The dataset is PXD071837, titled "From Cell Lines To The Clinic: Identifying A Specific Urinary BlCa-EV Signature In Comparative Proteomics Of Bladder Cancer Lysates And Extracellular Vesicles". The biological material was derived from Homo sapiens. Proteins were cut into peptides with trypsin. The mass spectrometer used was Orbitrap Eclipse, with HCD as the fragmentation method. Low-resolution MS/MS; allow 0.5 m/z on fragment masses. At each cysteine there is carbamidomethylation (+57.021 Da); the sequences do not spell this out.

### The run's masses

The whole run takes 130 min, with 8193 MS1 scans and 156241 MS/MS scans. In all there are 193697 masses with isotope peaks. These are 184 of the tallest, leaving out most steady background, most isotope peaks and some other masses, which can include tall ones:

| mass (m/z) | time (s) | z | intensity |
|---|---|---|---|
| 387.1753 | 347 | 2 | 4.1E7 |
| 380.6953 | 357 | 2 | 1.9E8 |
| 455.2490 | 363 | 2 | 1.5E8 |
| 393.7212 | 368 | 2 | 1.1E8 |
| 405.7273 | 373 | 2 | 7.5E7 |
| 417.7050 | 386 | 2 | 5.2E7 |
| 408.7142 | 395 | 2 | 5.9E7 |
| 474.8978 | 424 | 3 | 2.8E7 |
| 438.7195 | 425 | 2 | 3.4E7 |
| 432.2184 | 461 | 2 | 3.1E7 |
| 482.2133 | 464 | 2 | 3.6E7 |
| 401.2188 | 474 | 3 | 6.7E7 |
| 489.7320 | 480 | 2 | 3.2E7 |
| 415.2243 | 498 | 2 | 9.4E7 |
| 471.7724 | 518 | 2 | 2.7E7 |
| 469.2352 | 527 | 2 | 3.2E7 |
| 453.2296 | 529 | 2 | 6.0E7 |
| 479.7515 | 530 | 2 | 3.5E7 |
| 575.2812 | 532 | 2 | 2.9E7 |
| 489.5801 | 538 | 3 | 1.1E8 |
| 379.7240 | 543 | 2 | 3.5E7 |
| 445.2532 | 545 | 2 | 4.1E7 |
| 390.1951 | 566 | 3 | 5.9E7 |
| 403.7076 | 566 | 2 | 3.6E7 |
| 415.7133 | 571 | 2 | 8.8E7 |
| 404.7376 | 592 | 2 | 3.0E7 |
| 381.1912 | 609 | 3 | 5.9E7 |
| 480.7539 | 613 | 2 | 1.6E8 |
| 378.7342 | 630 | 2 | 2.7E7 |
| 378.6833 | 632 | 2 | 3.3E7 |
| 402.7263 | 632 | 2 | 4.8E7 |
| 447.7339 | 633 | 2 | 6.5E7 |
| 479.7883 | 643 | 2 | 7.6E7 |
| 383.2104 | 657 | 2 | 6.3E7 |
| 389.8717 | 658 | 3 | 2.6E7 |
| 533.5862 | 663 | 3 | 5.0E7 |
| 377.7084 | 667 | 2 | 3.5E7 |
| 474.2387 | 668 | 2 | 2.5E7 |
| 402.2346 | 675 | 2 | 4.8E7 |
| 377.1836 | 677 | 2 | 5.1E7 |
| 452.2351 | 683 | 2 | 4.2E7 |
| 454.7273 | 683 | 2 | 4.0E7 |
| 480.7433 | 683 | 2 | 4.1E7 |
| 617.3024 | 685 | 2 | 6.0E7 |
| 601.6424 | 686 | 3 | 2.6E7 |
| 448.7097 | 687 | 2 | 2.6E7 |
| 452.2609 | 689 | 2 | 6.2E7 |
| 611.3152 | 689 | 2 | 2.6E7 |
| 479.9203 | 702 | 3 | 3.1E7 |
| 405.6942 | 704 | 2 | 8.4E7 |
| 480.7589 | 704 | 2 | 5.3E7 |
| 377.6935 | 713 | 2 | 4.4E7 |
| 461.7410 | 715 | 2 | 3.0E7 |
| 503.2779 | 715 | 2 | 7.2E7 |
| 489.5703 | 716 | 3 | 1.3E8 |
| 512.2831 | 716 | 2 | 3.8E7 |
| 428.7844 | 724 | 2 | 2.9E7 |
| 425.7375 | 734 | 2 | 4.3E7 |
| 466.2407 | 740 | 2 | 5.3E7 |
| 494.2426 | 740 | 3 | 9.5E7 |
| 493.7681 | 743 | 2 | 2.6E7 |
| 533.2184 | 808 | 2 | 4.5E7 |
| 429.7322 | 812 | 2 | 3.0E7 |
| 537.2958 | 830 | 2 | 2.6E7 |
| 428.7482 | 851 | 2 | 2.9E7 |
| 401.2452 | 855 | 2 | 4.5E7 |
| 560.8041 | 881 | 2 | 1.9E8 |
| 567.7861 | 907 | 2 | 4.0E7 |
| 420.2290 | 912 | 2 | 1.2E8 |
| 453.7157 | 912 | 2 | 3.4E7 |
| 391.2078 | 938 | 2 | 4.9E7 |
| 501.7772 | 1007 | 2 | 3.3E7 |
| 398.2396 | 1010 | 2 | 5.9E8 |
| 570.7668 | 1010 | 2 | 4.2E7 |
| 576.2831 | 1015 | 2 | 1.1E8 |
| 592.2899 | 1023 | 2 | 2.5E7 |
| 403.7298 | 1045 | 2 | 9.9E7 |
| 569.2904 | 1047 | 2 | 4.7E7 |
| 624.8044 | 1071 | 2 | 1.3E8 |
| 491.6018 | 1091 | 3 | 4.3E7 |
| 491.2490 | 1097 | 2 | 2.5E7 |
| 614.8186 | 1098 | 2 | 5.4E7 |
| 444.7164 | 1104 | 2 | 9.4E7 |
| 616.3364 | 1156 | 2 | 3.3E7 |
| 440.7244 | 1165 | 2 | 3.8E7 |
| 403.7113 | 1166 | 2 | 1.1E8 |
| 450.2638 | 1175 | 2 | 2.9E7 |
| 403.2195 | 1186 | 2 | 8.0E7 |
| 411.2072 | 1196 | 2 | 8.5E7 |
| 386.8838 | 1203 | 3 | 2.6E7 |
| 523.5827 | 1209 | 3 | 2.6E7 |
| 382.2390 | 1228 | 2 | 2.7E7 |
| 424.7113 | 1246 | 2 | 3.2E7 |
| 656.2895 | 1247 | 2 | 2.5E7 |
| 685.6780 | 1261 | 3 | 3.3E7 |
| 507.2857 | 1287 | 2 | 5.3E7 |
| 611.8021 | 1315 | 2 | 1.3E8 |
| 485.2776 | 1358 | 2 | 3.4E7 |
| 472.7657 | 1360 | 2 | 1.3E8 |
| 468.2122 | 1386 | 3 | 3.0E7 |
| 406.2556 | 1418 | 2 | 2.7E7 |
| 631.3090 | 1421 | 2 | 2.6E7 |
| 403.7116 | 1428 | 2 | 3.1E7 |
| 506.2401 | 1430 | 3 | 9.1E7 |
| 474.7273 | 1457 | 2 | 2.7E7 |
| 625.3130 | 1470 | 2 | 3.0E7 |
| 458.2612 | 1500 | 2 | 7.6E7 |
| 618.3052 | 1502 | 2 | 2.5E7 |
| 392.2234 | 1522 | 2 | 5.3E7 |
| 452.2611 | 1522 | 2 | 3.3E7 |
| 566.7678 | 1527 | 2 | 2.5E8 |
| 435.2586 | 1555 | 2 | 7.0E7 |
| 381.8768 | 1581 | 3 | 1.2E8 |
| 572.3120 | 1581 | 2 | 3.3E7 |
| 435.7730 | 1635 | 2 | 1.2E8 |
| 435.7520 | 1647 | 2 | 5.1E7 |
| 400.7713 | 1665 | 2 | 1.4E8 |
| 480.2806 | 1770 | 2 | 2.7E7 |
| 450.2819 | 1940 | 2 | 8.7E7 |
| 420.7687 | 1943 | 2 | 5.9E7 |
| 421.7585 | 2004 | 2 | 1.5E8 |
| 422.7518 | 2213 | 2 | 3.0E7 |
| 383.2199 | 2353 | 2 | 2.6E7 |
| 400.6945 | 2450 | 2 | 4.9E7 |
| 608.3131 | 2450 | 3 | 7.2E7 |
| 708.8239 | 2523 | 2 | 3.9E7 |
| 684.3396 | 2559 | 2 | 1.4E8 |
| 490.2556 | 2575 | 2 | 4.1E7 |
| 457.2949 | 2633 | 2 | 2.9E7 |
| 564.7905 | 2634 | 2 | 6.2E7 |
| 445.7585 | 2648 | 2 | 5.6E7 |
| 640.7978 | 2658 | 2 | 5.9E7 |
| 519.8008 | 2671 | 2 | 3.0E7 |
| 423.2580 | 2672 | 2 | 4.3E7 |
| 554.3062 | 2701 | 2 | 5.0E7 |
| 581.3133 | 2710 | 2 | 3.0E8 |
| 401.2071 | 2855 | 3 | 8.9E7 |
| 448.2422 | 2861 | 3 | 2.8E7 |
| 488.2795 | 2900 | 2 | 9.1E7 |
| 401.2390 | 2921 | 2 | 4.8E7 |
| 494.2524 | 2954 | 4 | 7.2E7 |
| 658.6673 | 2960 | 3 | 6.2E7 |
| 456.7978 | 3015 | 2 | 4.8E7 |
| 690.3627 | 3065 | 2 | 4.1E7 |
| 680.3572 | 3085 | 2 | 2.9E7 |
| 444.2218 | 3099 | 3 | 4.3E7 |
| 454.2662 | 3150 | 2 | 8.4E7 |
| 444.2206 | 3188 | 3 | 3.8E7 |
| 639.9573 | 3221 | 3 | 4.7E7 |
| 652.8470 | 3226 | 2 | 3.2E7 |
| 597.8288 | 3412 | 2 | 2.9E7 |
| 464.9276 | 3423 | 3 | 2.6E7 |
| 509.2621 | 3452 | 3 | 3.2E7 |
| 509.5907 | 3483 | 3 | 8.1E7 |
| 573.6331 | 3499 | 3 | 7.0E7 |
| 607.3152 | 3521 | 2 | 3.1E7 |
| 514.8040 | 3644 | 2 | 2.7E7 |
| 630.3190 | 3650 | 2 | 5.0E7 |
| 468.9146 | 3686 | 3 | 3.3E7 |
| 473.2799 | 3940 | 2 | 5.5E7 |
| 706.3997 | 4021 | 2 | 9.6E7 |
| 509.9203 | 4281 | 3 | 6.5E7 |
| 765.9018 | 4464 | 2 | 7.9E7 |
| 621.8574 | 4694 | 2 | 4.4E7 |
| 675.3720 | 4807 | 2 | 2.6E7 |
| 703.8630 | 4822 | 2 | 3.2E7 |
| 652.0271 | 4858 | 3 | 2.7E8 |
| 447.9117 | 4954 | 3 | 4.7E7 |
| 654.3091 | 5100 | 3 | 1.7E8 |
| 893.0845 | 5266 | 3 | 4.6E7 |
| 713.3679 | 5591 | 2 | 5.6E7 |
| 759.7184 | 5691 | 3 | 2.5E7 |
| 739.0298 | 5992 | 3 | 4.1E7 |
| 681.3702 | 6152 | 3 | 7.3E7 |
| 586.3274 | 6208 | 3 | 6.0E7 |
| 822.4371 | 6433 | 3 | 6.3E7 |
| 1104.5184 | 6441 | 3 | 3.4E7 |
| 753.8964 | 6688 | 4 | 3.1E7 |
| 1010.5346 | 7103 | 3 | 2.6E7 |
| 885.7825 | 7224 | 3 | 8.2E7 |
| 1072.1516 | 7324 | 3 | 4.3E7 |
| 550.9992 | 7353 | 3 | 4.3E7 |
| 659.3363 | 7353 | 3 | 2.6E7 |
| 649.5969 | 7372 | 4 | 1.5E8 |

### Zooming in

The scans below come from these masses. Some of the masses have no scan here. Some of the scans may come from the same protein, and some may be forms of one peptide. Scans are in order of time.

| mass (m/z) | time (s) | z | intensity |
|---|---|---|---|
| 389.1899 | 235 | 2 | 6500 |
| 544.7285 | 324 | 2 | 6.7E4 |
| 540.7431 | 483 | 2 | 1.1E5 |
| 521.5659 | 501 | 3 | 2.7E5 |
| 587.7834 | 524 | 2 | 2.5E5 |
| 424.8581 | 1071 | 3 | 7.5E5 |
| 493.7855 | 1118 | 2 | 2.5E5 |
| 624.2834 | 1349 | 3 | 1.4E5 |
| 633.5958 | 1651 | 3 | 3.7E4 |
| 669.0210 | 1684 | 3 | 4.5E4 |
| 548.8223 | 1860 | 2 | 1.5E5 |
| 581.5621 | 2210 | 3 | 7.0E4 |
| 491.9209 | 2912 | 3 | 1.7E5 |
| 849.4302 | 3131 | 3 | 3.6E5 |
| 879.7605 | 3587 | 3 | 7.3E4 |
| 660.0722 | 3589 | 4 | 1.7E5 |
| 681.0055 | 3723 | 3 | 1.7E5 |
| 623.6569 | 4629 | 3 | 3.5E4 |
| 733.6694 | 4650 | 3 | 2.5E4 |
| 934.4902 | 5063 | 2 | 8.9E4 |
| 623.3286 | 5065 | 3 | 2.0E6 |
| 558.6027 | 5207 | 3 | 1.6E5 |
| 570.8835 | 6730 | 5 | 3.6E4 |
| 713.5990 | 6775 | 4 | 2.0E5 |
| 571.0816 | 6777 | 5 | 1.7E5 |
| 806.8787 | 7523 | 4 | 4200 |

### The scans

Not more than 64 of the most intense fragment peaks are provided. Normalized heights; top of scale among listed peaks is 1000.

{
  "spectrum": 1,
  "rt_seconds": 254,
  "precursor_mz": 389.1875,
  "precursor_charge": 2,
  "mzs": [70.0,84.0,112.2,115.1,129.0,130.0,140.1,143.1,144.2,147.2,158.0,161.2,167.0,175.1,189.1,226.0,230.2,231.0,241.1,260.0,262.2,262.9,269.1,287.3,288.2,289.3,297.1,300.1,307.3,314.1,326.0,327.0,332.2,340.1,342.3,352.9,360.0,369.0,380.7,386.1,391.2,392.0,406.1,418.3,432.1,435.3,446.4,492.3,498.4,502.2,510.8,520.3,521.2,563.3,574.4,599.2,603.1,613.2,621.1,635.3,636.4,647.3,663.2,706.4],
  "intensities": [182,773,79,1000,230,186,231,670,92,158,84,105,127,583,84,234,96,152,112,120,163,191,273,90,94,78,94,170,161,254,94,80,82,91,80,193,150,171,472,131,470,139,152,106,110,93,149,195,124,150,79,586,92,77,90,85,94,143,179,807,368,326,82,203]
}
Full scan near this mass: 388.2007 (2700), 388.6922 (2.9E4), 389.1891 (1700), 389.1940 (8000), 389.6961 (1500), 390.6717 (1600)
Sequence: AAGMSGAGR (confidence 90%)
From: Heparan-alpha-glucosaminide N-acetyltransferase (HGSNAT, Q68CP4)
Peak assignments: y1 at 175.1 | y4 at 360.0 | y7 at 635.3 | y8 at 706.4 | b2 at 143.1 | b5 at 418.3 | b8 at 603.1 | y1-NH3 at 158.0 | a2 at 115.1 | precursor-H2O++ at 380.7 | y7 iso1 at 636.4

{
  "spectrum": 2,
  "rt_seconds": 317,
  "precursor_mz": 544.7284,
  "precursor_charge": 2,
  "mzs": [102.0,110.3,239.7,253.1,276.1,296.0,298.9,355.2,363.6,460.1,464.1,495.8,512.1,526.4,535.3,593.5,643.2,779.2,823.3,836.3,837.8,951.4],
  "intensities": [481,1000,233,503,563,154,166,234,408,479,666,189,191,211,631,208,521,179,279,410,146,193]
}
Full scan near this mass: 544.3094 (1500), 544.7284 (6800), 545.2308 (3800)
Sequence: HDGADETSEK (confidence 99%)
From: Isoform 2 of Protein SET (SET, Q01105-2)
Peak assignments: y2 at 276.1 | y4 at 464.1 | y5 at 593.5 | y7 at 779.2 | y8 at 836.3 | y9 at 951.4 | b2 at 253.1 | b7++ at 363.6 | b5-H2O++ at 239.7 | precursor-H2O++ at 535.3

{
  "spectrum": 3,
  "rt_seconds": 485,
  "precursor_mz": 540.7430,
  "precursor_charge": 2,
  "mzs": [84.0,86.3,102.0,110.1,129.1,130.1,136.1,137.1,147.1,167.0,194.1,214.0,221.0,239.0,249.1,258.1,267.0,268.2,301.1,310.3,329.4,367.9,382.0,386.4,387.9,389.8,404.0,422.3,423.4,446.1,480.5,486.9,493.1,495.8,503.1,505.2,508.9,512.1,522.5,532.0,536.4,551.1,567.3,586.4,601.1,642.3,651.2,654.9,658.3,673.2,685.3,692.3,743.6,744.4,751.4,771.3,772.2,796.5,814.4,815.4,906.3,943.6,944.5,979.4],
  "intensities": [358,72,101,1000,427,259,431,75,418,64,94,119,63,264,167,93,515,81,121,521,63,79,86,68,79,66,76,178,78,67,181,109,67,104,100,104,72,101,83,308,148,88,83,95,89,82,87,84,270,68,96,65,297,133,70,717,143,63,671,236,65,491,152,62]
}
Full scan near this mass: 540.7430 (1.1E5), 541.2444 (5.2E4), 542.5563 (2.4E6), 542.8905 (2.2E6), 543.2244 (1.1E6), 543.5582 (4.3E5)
Sequence: HESCSGLYK (confidence 99%)
From: Ubiquitin carboxyl-terminal hydrolase 34 (USP34, Q70CQ2)
Peak assignments: y1 at 147.1 | y2 at 310.3 | y4 at 480.5 | y5 at 567.3 | y7 at 814.4 | y8 at 943.6 | b2 at 267.0 | b5 at 601.1 | b5++ at 301.1 | b6 at 658.3 | b7 at 771.3 | y1-H2O at 129.1 | y7-H2O at 796.5 | b2-H2O at 249.1 | a2 at 239.0 | a8 at 906.3 | precursor-H2O++ at 532.0 | immonium L/I at 86.3 | immonium Y at 136.1 | b7 iso1 at 772.2 | y7 iso1 at 815.4 | y8 iso1 at 944.5

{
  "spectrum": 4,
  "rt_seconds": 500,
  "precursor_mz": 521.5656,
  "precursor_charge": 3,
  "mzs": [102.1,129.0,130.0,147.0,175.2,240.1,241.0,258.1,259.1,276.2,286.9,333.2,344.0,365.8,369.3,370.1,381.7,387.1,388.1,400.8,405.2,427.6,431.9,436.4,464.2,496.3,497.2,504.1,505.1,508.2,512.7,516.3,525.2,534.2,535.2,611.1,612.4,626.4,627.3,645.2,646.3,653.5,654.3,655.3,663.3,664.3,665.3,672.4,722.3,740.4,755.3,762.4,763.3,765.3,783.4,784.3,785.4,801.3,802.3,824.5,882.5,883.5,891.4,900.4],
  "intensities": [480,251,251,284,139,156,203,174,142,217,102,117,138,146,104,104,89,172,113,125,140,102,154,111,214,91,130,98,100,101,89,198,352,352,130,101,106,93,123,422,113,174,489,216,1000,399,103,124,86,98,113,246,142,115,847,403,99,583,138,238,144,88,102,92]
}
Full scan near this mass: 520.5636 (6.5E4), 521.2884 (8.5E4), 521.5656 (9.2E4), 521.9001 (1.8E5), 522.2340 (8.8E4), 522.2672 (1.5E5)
Sequence: EQREEEVEEEEK (confidence 99%)
From: HIRA-interacting protein 3 (HIRIP3, Q9BW71)
Peak assignments: y1 at 147.0 | y2 at 276.2 | y3 at 405.2 | y4 at 534.2 | y5 at 663.3 | y6 at 762.4 | y6++ at 381.7 | y7 at 891.4 | y10++ at 653.5 | b2 at 258.1 | b5 at 672.4 | b6 at 801.3 | b7 at 900.4 | b2-H2O at 240.1 | b2-NH3 at 241.0 | b4-H2O at 525.2 | b5-H2O at 654.3 | b6-H2O at 783.4 | a1 at 102.1 | y4 iso1 at 535.2 | y5 iso1 at 664.3 | y6 iso1 at 763.3 | b6-H2O iso1 at 784.3 | b6 iso1 at 802.3

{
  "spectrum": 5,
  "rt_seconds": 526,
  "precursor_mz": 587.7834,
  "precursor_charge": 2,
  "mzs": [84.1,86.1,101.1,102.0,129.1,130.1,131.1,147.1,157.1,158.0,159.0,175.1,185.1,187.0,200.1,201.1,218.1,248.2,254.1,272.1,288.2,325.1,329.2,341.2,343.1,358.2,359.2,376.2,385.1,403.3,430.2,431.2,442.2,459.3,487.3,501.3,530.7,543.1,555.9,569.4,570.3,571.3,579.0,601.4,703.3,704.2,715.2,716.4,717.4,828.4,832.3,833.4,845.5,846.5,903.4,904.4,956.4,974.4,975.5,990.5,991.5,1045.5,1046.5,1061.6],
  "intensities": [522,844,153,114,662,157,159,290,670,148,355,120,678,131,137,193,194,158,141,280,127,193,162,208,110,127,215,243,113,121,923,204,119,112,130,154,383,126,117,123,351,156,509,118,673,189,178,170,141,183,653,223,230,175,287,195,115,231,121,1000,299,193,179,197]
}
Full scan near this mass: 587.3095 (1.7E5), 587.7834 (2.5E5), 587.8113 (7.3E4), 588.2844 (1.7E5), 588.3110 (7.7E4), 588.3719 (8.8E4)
Sequence: LASAEDSAPADK (confidence 95%)
From: Coiled-coil and C2 domain-containing protein 1B (CC2D1B, Q5T0F9)
Peak assignments: y1 at 147.1 | y4 at 430.2 | y5 at 501.3 | y7 at 703.3 | y8 at 832.3 | y9 at 903.4 | y10 at 990.5 | y11 at 1061.6 | b2 at 185.1 | b3 at 272.1 | b4 at 343.1 | y1-H2O at 129.1 | b3-H2O at 254.1 | b4-H2O at 325.1 | a2 at 157.1 | precursor-H2O++ at 579.0 | y4 iso1 at 431.2 | y7 iso1 at 704.2 | y8 iso1 at 833.4 | y9 iso1 at 904.4 | y10 iso1 at 991.5

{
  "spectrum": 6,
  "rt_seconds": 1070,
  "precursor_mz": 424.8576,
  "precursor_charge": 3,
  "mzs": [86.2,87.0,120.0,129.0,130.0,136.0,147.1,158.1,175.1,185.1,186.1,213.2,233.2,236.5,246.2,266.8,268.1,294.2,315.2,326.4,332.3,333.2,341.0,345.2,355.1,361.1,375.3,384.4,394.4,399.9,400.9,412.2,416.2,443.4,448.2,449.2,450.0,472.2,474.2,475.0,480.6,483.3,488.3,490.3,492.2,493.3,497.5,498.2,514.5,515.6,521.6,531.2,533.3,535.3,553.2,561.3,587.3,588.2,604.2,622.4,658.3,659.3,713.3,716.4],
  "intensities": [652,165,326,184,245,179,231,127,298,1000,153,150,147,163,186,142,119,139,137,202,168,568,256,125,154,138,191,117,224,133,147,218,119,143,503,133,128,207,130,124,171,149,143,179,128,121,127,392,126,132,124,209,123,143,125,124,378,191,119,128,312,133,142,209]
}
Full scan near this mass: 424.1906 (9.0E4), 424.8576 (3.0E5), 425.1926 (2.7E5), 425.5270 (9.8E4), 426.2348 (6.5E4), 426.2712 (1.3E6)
Sequence: EMNPNYTEFK (confidence 40%)
From: Glycogen synthase kinase-3 beta (GSK3B, P49841) (or a close relative), if the peptide is right
Peak assignments: y1 at 147.1 | y2 at 294.2 | b4 at 472.2 | b8++ at 490.3 | b6++ or b3 at 375.3 | immonium F at 120.0 | immonium Y at 136.0

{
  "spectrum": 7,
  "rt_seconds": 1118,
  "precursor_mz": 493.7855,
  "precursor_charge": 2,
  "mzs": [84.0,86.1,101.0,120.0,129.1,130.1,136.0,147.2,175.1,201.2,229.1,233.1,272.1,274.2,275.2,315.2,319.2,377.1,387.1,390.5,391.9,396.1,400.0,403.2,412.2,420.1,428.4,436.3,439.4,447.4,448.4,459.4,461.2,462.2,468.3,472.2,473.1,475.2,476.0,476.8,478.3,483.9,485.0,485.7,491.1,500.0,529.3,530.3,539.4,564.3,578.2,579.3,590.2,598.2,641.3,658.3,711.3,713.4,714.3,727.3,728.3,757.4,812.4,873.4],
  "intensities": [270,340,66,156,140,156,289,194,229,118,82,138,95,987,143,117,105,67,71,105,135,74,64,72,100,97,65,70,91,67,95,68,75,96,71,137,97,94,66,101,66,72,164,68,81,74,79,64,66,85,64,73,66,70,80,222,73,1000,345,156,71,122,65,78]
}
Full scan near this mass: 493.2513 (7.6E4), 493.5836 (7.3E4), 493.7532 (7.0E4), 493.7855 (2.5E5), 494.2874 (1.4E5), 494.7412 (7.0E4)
Sequence: EVGGEKIVR (confidence 60%)
From: G patch domain-containing protein 8 (GPATCH8, Q9UKJ3), if the peptide is right
Peak assignments: y1 at 175.1 | y2 at 274.2 | y3 at 387.1 | b2 at 229.1 | b5 at 472.2 | b7 at 713.4 | b8 at 812.4 | a2 at 201.2 | precursor-H2O++ at 485.0 | immonium L/I at 86.1 | b7 iso1 at 714.3

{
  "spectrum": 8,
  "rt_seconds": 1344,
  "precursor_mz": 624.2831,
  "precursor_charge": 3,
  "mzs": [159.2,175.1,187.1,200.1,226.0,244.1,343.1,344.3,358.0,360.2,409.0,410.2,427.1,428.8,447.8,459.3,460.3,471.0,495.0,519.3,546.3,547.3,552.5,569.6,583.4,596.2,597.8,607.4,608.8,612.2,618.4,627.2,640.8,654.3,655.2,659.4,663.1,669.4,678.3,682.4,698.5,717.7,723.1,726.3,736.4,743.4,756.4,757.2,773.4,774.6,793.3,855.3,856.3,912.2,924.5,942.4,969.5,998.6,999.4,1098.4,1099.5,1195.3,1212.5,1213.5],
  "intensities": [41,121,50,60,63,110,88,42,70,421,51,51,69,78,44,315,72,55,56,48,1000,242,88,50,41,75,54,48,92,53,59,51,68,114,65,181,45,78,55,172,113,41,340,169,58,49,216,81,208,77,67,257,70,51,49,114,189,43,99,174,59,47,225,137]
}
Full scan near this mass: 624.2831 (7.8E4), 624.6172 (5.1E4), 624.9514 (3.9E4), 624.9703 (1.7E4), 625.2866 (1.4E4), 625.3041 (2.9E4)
Sequence: LDHECAEGGENLSVGQR (confidence 99%)
From: Multidrug resistance-associated protein 1 (ABCC1, P33527)
Peak assignments: y1 at 175.1 | y3 at 360.2 | y4 at 459.3 | y5 at 546.3 | y6 at 659.4 | y7 at 773.4 | y12++ at 608.8 | b6 at 726.3 | b7 at 855.3 | b9 at 969.5 | b10 at 1098.4 | b11 at 1212.5 | y10-H2O at 998.6 | b11-H2O++ at 597.8 | b12-H2O++ at 654.3 | b14++ or y7-NH3 at 756.4 | y4 iso1 at 460.3 | y5 iso1 at 547.3 | y7 iso1 at 774.6 | b7 iso1 at 856.3 | b10 iso1 at 1099.5 | b11 iso1 at 1213.5

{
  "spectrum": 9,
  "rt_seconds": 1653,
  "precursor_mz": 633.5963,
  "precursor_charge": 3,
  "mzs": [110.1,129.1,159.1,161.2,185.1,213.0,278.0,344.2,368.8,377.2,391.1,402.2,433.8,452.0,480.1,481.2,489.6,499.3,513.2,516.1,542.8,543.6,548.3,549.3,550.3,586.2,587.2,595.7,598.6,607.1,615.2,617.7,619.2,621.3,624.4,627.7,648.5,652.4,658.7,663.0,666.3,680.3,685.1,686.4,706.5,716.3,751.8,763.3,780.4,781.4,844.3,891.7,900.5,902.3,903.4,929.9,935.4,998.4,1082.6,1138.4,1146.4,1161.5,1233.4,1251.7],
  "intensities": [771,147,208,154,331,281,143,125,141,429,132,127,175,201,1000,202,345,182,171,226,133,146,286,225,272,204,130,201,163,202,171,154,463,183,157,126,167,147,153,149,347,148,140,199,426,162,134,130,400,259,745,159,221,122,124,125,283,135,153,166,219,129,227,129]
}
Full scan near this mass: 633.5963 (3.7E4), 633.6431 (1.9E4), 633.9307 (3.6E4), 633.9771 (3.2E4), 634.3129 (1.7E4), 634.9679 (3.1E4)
Sequence: RDAHWSEDSEADCHAL (confidence 99%)
From: ADP-ribose pyrophosphatase, mitochondrial (NUDT9, Q9BW91)
Peak assignments: y5 at 615.2 | y6 at 686.4 | y8 at 902.3 | y10 at 1146.4 | y11 at 1233.4 | b4 at 480.1 | b5 at 666.3 | b6++ at 377.2 | b8++ at 499.3 | b9++ at 542.8 | b10++ at 607.1 | b13++ at 780.4 | y2-H2O at 185.1 | a1 at 129.1 | y8++ or a4 at 452.0 | precursor-H2O+++ at 627.7 | immonium H at 110.1 | immonium W at 159.1 | b4 iso1 at 481.2

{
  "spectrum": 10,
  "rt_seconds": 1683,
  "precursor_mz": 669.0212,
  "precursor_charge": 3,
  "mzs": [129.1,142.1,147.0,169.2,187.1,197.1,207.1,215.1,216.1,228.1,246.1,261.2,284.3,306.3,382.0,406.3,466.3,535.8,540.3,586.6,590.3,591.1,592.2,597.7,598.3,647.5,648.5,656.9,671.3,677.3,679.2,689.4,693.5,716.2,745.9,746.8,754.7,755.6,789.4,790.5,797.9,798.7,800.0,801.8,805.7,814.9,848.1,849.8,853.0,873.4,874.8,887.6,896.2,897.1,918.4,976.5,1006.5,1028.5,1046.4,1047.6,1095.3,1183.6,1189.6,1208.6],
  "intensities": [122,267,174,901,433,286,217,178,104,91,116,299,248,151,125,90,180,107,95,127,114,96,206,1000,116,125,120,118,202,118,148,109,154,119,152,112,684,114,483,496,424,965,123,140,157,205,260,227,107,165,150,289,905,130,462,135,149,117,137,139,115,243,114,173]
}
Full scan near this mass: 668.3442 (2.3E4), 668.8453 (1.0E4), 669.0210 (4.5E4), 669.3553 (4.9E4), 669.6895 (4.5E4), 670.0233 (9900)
Sequence: LTPVSPVQHQGATVNNTNK (confidence 99%)
From: DNA-binding protein RFX7 (RFX7, Q2KHR2)
Peak assignments: y1 at 147.0 | y2 at 261.2 | y5 at 590.3 | y6 at 689.4 | y7 at 790.5 | y9 at 918.4 | y10 at 1046.4 | y11 at 1183.6 | y11++ at 592.2 | y14++ at 754.7 | y15++ at 797.9 | y17++ at 896.2 | y17+++ at 597.7 | b2 at 215.1 | b17++ at 873.4 | y1-H2O at 129.1 | y6-H2O at 671.3 | b2-H2O at 197.1 | a2 at 187.1 | a3 at 284.3

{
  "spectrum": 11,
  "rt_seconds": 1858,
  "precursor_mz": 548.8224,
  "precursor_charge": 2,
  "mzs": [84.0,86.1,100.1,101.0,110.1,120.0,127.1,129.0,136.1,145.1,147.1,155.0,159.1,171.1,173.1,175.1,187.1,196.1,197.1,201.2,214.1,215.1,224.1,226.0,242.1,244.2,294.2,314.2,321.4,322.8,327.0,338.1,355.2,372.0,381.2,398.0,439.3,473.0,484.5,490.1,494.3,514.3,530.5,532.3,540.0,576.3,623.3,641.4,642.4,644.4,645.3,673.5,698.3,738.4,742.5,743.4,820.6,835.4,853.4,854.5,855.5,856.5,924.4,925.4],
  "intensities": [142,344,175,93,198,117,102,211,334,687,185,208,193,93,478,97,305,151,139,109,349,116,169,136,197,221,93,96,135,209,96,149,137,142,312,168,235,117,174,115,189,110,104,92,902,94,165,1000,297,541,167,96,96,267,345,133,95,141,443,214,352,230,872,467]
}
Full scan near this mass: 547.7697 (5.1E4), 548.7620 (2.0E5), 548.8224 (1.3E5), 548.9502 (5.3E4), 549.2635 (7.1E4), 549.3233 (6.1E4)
Sequence: QLLTPATGAPK (confidence 99%)
From: DNA-directed RNA polymerase I subunit RPA1 (POLR1A, O95602)
Peak assignments: y1 at 147.1 | y2 at 244.2 | y7 at 641.4 | y7++ at 321.4 | y8 at 742.5 | y9 at 855.5 | b2 at 242.1 | b3 at 355.2 | b9 at 853.4 | b2-H2O at 224.1 | b3-NH3 at 338.1 | b4-NH3 at 439.3 | b9-H2O at 835.4 | a2 at 214.1 | precursor-H2O++ at 540.0 | immonium L/I at 86.1 | y7 iso1 at 642.4 | y8 iso1 at 743.4 | b9 iso1 at 854.5 | y9 iso1 at 856.5

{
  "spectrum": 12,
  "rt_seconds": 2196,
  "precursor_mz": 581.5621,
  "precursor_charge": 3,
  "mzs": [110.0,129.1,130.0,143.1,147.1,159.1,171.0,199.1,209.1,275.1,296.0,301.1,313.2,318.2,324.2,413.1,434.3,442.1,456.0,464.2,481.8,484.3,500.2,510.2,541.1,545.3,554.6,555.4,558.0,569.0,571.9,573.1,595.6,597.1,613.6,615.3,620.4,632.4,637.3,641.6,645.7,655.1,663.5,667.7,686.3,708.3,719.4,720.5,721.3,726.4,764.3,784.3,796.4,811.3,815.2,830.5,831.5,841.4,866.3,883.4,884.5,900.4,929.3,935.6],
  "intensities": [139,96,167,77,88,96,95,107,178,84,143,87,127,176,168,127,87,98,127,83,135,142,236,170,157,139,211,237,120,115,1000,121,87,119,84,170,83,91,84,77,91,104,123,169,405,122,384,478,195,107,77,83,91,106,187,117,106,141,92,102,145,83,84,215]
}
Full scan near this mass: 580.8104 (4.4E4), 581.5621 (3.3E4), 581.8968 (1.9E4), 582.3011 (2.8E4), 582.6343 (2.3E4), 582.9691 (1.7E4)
Against scan 9, this peptide measures about 156.10 Da lighter. The peaks in common include scan 9's y5 and y6. Shifted by that mass: scan 9's b4 to 324.2 (b3 here), b5 to 510.2 (b4 here).
Sequence: DAHWSEDSEADCHAL (confidence 99%)
From: ADP-ribose pyrophosphatase, mitochondrial (NUDT9, Q9BW91)
Peak assignments: y4 at 500.2 | y5 at 615.3 | y6 at 686.3 | b3 at 324.2 | b4 at 510.2 | b6 at 726.4 | b7 at 841.4 | b6-H2O at 708.3 | immonium H at 110.0 | immonium W at 159.1

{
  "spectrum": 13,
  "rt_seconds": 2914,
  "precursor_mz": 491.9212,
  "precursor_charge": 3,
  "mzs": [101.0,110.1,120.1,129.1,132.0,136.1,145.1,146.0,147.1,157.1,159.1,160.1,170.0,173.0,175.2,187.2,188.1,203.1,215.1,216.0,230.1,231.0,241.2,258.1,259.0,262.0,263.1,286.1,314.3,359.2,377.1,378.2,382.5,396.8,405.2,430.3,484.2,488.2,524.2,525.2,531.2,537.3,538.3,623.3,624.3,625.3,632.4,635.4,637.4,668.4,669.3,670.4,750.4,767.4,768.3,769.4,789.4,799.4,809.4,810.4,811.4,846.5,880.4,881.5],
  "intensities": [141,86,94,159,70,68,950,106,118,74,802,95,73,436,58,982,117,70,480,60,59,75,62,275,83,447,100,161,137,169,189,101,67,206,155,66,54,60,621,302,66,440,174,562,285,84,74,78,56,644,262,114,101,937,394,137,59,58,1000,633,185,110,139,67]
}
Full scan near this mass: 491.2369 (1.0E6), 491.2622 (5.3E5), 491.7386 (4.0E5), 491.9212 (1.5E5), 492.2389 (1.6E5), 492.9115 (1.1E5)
Sequence: KSNPPRSSLEACK (confidence 45%)
From: Putative short-chain dehydrogenase/reductase family 42E member 2 (SDR42E2, A6NKP2), if the peptide is right
Peak assignments: y1 at 147.1 | y10+++ at 382.5 | b7 at 767.4 | b9++ at 484.2 | y1-H2O at 129.1 | a1 at 101.0 | b5 or y9++ at 524.2 | b7 iso1 at 768.3

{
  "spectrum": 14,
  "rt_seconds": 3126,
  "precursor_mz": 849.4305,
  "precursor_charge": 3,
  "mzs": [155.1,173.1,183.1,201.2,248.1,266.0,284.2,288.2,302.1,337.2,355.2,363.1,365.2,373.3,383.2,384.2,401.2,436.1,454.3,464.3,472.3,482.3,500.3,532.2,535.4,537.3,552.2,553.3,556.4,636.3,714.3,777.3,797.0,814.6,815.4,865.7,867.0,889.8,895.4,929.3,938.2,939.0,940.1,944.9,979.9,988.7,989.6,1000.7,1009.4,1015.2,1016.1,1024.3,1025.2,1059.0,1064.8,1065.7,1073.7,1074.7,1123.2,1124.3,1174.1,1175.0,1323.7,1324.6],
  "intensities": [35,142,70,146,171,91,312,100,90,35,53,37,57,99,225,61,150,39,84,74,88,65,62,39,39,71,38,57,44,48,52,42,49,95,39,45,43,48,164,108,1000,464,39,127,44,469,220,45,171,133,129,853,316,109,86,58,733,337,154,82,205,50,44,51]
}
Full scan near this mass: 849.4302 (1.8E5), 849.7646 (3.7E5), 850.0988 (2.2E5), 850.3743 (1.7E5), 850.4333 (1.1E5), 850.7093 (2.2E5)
Sequence: VTTVVATPGQGPDRPQEVSYTDTK (confidence 99%)
From: Glycogen synthase kinase-3 beta (GSK3B, P49841)
Peak assignments: y2 at 248.1 | y3 at 363.1 | y4 at 464.3 | y6 at 714.3 | y11 at 1323.7 | y14++ at 797.0 | y17++ at 938.2 | y18++ at 988.7 | y19++ at 1024.3 | y20++ at 1073.7 | y21++ at 1123.2 | b2 at 201.2 | b3 at 302.1 | b4 at 401.2 | b5 at 500.3 | y19-H2O++ at 1015.2 | b2-H2O at 183.1 | b3-H2O at 284.2 | b4-H2O at 383.2 | b5-H2O at 482.3 | b6-H2O at 553.3 | a2 at 173.1 | a4 at 373.3 | b4-H2O iso1 at 384.2

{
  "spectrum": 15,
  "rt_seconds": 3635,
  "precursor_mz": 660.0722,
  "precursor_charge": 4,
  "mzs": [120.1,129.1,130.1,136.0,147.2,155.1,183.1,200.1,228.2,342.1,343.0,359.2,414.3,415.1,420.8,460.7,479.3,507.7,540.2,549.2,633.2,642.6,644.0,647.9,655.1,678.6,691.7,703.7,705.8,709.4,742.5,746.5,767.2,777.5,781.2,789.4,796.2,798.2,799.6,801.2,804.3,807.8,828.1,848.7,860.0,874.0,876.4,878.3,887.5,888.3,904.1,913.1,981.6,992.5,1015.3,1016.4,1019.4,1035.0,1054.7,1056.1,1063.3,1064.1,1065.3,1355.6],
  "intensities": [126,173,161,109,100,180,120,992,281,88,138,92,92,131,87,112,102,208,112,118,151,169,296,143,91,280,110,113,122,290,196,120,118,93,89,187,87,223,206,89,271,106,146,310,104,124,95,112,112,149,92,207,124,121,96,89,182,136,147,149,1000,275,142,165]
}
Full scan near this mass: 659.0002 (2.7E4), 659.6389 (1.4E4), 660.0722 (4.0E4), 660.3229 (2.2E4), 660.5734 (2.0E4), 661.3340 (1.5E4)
Sequence: NIDGIGDQEVIKPEN(deam)GEHQDSTLK (confidence 90%)
From: Putative E3 ubiquitin-protein ligase UBR7 (UBR7, Q8N806)
Peak assignments: y1 at 147.2 | y8++ at 479.3 | y9++ at 507.7 | y12 at 1355.6 | y12++ at 678.6 | y13++ at 742.5 | y15++ at 848.7 | y16++ at 913.1 | y18++ at 1035.0 | y19++ at 1063.3 | b2 at 228.2 | y1-H2O at 129.1 | a2 at 200.1

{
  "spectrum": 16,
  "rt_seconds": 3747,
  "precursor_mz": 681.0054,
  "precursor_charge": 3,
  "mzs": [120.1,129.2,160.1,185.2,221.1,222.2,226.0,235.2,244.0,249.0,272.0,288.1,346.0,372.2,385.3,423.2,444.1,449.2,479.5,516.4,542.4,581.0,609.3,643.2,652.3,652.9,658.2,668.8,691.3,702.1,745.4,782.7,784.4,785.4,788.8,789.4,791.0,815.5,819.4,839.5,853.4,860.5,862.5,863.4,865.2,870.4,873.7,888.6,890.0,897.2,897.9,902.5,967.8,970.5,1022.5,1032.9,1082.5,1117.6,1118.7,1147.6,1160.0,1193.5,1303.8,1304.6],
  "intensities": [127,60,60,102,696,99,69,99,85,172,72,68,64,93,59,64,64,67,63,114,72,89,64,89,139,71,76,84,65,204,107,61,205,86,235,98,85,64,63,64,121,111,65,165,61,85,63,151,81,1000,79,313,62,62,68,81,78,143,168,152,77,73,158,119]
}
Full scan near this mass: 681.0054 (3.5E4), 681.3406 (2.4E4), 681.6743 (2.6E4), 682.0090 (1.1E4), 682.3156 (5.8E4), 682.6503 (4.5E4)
Sequence: TFSESSVWSQQSSRPSLK (confidence 99%)
From: ATP-binding cassette sub-family C member 4 (ABCC4, O15439)
Peak assignments: y4 at 444.1 | y8 at 902.5 | y10 at 1117.6 | y11 at 1303.8 | y11++ at 652.3 | y12++ at 702.1 | y13++ at 745.4 | y14++ at 788.8 | y15++ at 853.4 | y16++ at 897.2 | y17++ at 970.5 | b2 at 249.0 | y1-H2O at 129.2 | b12-H2O++ at 668.8 | a2 at 221.1 | immonium F at 120.1

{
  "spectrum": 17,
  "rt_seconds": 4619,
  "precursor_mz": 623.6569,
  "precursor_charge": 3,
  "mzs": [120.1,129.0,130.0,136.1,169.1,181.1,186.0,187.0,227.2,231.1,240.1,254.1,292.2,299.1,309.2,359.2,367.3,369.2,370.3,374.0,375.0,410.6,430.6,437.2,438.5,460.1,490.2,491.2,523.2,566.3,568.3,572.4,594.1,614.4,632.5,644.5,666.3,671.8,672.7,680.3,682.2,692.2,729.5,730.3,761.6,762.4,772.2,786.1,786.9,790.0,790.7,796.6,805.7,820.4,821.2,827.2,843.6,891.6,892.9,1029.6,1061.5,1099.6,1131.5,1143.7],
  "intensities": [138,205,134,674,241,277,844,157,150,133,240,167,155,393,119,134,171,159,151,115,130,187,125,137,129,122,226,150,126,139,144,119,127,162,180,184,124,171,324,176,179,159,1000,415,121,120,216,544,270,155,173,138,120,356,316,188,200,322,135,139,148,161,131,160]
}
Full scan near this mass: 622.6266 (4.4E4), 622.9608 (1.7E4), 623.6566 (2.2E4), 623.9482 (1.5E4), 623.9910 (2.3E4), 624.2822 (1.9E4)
Sequence: ANLLN(deam)NEAHAITMQVTK (confidence 75%); or ANLLNN(deam)EAHAITMQVTK (confidence 25%)
From: ATP-dependent DNA helicase Q1 (RECQL, P46063)
Peak assignments (first sequence): y7 at 820.4 | y8 at 891.6 | y10 at 1099.6 | y10+++ at 367.3 | y12++ at 671.8 | y13++ at 729.5 | y14++ at 786.1 | b2 at 186.0 | b3 at 299.1 | b9++ at 490.2 | b12++ at 632.5 | y1-H2O at 129.0 | y2-NH3 at 231.1 | b2-NH3 at 169.1

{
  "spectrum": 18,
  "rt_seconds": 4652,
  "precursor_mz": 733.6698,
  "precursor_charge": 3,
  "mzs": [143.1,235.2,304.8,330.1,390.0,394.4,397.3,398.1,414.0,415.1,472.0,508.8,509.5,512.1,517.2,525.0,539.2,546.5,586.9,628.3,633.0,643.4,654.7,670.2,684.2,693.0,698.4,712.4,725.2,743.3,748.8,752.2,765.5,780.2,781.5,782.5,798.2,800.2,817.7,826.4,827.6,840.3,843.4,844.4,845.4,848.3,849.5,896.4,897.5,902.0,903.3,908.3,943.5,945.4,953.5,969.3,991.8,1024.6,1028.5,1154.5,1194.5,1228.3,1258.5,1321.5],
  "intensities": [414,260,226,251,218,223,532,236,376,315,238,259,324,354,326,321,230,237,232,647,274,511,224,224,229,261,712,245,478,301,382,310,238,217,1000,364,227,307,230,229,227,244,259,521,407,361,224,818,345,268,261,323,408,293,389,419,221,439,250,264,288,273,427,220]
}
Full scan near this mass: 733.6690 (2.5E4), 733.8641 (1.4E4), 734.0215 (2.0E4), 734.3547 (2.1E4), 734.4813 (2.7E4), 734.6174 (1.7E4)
Sequence: IYHVDDTPSGSMDGVLDYSK (confidence 99%)
From: WD repeat-containing protein 35 (WDR35, Q9P2L0)
Peak assignments: y3 at 397.3 | y4 at 512.1 | y7 at 781.5 | y8 at 896.4 | y12 at 1258.5 | b3 at 414.0 | b5 at 628.3 | b6 at 743.3 | b9 at 1028.5 | b11++ at 586.9 | b17++ at 902.0 | b7-H2O at 826.4 | b12-H2O++ at 643.4 | b7 or b16++ at 844.4 | b11-H2O or y11-NH3 at 1154.5 | y7 iso1 at 782.5 | y8 iso1 at 897.5

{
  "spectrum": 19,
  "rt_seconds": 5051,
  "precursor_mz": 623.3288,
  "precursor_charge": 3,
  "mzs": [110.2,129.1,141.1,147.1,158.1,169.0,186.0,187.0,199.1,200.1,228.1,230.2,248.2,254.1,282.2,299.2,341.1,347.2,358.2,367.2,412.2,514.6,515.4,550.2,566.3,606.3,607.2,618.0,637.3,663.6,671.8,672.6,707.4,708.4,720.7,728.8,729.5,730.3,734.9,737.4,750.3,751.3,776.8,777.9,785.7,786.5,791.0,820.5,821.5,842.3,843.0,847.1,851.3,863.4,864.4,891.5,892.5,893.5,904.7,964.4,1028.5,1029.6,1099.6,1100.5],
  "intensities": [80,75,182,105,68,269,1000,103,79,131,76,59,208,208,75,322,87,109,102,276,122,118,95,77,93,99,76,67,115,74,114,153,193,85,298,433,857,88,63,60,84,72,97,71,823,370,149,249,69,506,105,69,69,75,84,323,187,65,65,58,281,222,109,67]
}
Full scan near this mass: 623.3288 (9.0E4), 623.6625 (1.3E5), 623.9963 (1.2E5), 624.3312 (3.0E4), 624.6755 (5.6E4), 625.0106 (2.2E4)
Sequence: ANLLNNEAHAITMQVTK (confidence 99%)
From: ATP-dependent DNA helicase Q1 (RECQL, P46063)
Peak assignments: y1 at 147.1 | y2 at 248.2 | y3 at 347.2 | y5 at 606.3 | y6 at 707.4 | y7 at 820.5 | y8 at 891.5 | y9 at 1028.5 | y9++ at 514.6 | y10 at 1099.6 | y10++ at 550.2 | y10+++ at 367.2 | y12++ at 671.8 | y13++ at 728.8 | y14++ at 785.7 | y15++ at 842.3 | b2 at 186.0 | b3 at 299.2 | b4 at 412.2 | y1-H2O at 129.1 | y2-H2O at 230.2 | b2-NH3 at 169.0 | b3-NH3 at 282.2 | a2 at 158.1 | immonium H at 110.2 | y6 iso1 at 708.4 | y7 iso1 at 821.5 | y8 iso1 at 892.5 | y9 iso1 at 1029.6 | y10 iso1 at 1100.5

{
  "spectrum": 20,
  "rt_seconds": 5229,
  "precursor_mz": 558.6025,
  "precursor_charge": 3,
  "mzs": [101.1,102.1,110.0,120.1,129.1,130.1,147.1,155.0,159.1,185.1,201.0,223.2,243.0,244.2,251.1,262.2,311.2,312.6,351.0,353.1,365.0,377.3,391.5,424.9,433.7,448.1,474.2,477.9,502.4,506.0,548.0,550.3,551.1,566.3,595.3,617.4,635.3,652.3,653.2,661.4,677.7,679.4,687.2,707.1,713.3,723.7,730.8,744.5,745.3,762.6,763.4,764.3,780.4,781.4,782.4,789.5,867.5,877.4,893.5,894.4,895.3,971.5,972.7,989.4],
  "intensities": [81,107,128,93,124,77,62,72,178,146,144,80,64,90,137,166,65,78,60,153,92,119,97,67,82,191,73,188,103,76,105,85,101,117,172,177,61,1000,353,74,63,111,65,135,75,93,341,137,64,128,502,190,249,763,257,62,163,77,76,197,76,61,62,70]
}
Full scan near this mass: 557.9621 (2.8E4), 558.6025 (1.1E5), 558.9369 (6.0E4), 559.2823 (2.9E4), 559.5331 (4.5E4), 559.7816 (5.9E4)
Sequence: SQHLGEELQGFWDK (confidence 99%)
From: ATP-binding cassette sub-family C member 4 (ABCC4, O15439)
Peak assignments: y1 at 147.1 | y4 at 595.3 | y6 at 780.4 | y7 at 893.5 | y11++ at 661.4 | b3 at 353.1 | b7 at 781.4 | b7++ at 391.5 | b8 at 894.4 | b12++ at 707.1 | y1-H2O at 129.1 | y2-H2O at 244.2 | b8-NH3 at 877.4 | y2 or b5++ at 262.2 | y5 or b6 at 652.3 | y6-NH3 or b7-H2O at 763.4 | immonium H at 110.0 | immonium F at 120.1 | immonium W at 159.1 | b7 iso1 at 782.4 | b8 iso1 at 895.3

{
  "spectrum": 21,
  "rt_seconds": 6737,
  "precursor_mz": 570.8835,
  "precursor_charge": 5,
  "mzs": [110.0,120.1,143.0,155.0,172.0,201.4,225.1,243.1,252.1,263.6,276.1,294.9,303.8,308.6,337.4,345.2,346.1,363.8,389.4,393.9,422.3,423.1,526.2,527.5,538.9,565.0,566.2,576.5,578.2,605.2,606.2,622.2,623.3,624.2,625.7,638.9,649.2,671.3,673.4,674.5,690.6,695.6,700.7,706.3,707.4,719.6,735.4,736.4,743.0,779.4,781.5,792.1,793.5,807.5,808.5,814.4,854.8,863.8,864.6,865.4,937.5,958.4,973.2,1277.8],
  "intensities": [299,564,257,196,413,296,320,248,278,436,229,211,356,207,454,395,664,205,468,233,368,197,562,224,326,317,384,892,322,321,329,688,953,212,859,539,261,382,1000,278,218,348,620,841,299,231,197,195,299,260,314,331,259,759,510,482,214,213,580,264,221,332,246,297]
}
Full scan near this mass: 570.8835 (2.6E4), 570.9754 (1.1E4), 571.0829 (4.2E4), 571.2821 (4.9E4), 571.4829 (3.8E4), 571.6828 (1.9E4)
Sequence: GAHNGQGLGNAFLSHISACDGIFHLTR (confidence 99%)
From: Obg-like ATPase 1 (OLA1, Q9NTK5)
Peak assignments: y2 at 276.1 | y3 at 389.4 | y4 at 526.2 | y4++ at 263.6 | y5 at 673.4 | y5++ at 337.4 | y6++ at 393.9 | y7++ at 422.3 | y8 at 958.4 | y11++ at 638.9 | y14++ at 807.5 | y14+++ at 538.9 | y15++ at 863.8 | y15+++ at 576.5 | y16++ at 937.5 | y17++ at 973.2 | y17+++ at 649.2 | y19+++ at 706.3 | b7 at 622.2 | b8 at 735.4 | b16-NH3++ or b16-H2O++ at 779.4 | immonium H at 110.0 | immonium F at 120.1 | y5 iso1 at 674.5

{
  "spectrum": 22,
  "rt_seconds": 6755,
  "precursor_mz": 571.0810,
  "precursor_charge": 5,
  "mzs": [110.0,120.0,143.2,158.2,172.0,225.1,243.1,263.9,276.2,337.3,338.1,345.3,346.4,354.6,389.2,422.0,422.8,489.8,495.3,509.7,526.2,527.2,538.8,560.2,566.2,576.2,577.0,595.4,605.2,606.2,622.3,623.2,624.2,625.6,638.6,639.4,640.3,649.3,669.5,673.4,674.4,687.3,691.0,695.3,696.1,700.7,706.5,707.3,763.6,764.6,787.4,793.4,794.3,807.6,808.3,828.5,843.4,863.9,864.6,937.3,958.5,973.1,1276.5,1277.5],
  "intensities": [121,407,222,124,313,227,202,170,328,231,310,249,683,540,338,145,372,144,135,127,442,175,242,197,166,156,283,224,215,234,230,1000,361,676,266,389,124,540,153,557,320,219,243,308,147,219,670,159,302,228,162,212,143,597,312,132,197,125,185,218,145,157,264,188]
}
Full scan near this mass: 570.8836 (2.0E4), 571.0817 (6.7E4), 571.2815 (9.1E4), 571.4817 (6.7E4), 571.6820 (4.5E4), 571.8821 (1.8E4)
Relative to scan 21, the neutral mass is about 0.99 Da heavier. Recurring here: that scan's y5++, y8, y14++, y14+++, y15++, y16++, y17++ and y17+++.
Sequence: GAHN(deam)GQGLGNAFLSHISACDGIFHLTR (confidence 90%); or GAHNGQ(deam)GLGNAFLSHISACDGIFHLTR (confidence 5%)
From: Obg-like ATPase 1 (OLA1, Q9NTK5)
Peak assignments (first sequence): y2 at 276.2 | y3 at 389.2 | y4 at 526.2 | y4++ at 263.9 | y5 at 673.4 | y5++ at 337.3 | y7 at 843.4 | y8 at 958.5 | y10++ at 595.4 | y11 at 1276.5 | y12++ at 695.3 | y13++ at 763.6 | y13+++ at 509.7 | y14++ at 807.6 | y14+++ at 538.8 | y15++ at 863.9 | y16++ at 937.3 | y16+++ at 625.6 | y17++ at 973.1 | y17+++ at 649.3 | y18+++ at 687.3 | b6 at 566.2 | b7 at 623.2 | b9 at 793.4 | b11++ at 489.8 | b7-H2O at 605.2 | b7-NH3 at 606.2 | immonium H at 110.0 | immonium F at 120.0 | y4 iso1 at 527.2 | b7 iso1 at 624.2 | y5 iso1 at 674.4 | y11 iso1 at 1277.5

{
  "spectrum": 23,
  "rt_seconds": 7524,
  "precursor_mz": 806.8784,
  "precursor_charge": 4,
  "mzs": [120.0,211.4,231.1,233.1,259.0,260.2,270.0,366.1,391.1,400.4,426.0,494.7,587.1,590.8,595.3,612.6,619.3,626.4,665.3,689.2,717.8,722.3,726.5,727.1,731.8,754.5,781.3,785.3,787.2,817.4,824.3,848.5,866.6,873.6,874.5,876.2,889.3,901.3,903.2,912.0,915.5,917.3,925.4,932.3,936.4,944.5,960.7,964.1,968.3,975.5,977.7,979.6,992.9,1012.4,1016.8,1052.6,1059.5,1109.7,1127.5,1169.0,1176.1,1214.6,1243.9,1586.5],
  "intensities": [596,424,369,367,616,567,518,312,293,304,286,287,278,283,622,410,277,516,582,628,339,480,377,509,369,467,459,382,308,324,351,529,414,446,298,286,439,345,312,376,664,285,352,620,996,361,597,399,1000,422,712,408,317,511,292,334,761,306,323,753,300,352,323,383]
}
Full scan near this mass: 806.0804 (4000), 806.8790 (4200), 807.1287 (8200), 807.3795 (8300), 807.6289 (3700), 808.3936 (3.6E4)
Sequence: no confident match

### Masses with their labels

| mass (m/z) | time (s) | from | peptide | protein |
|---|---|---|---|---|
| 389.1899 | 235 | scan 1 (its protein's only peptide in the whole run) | AAGMSGAGR | HGSNAT (rests on one peptide) |
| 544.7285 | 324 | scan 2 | HDGADETSEK | SET |
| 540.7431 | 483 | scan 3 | HESCSGLYK | USP34 |
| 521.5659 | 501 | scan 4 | EQREEEVEEEEK | HIRIP3 |
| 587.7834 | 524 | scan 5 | LASAEDSAPADK | CC2D1B |
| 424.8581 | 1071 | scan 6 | EMNPNYTEFK (only a guess) | GSK3B (or a close relative), if the peptide is right |
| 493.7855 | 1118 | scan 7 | EVGGEKIVR (uncertain) | GPATCH8, if the peptide is right |
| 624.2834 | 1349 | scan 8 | LDHECAEGGENLSVGQR | ABCC1 |
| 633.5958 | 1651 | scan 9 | RDAHWSEDSEADCHAL | NUDT9 |
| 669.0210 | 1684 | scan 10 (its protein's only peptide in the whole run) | LTPVSPVQHQGATVNNTNK | RFX7 (rests on one peptide) |
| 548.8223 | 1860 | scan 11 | QLLTPATGAPK | POLR1A |
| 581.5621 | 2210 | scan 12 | DAHWSEDSEADCHAL | NUDT9 |
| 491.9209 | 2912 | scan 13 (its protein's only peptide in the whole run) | KSNPPRSSLEACK (only a guess) | SDR42E2, if the peptide is right (rests on one peptide) |
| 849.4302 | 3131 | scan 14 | VTTVVATPGQGPDRPQEVSYTDTK | GSK3B |
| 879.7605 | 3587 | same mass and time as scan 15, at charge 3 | NIDGIGDQEVIKPEN(deam)GEHQDSTLK | UBR7 |
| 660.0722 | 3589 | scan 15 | NIDGIGDQEVIKPEN(deam)GEHQDSTLK | UBR7 |
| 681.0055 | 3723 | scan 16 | TFSESSVWSQQSSRPSLK | ABCC4 |
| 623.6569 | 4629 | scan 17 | ANLLN(deam)NEAHAITMQVTK (site uncertain) | RECQL |
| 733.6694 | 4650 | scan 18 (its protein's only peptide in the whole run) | IYHVDDTPSGSMDGVLDYSK | WDR35 (rests on one peptide) |
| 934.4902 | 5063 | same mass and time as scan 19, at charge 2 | ANLLNNEAHAITMQVTK | RECQL |
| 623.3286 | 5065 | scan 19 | ANLLNNEAHAITMQVTK | RECQL |
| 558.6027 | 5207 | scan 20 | SQHLGEELQGFWDK | ABCC4 |
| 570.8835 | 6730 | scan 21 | GAHNGQGLGNAFLSHISACDGIFHLTR | OLA1 |
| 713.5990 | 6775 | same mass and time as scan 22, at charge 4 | GAHN(deam)GQGLGNAFLSHISACDGIFHLTR (site uncertain) | OLA1 |
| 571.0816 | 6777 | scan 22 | GAHN(deam)GQGLGNAFLSHISACDGIFHLTR (site uncertain) | OLA1 |
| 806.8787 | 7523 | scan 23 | no label | - |

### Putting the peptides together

- Scans 9 and 12: 2 peptides of ADP-ribose pyrophosphatase, mitochondrial (NUDT9, Q9BW91). These scans cover residues 335-350 of its 350 residues.
- Scans 16 and 20: 2 peptides of ATP-binding cassette sub-family C member 4 (ABCC4, O15439). These scans cover residues 53-66 and 653-670 of its 1325 residues.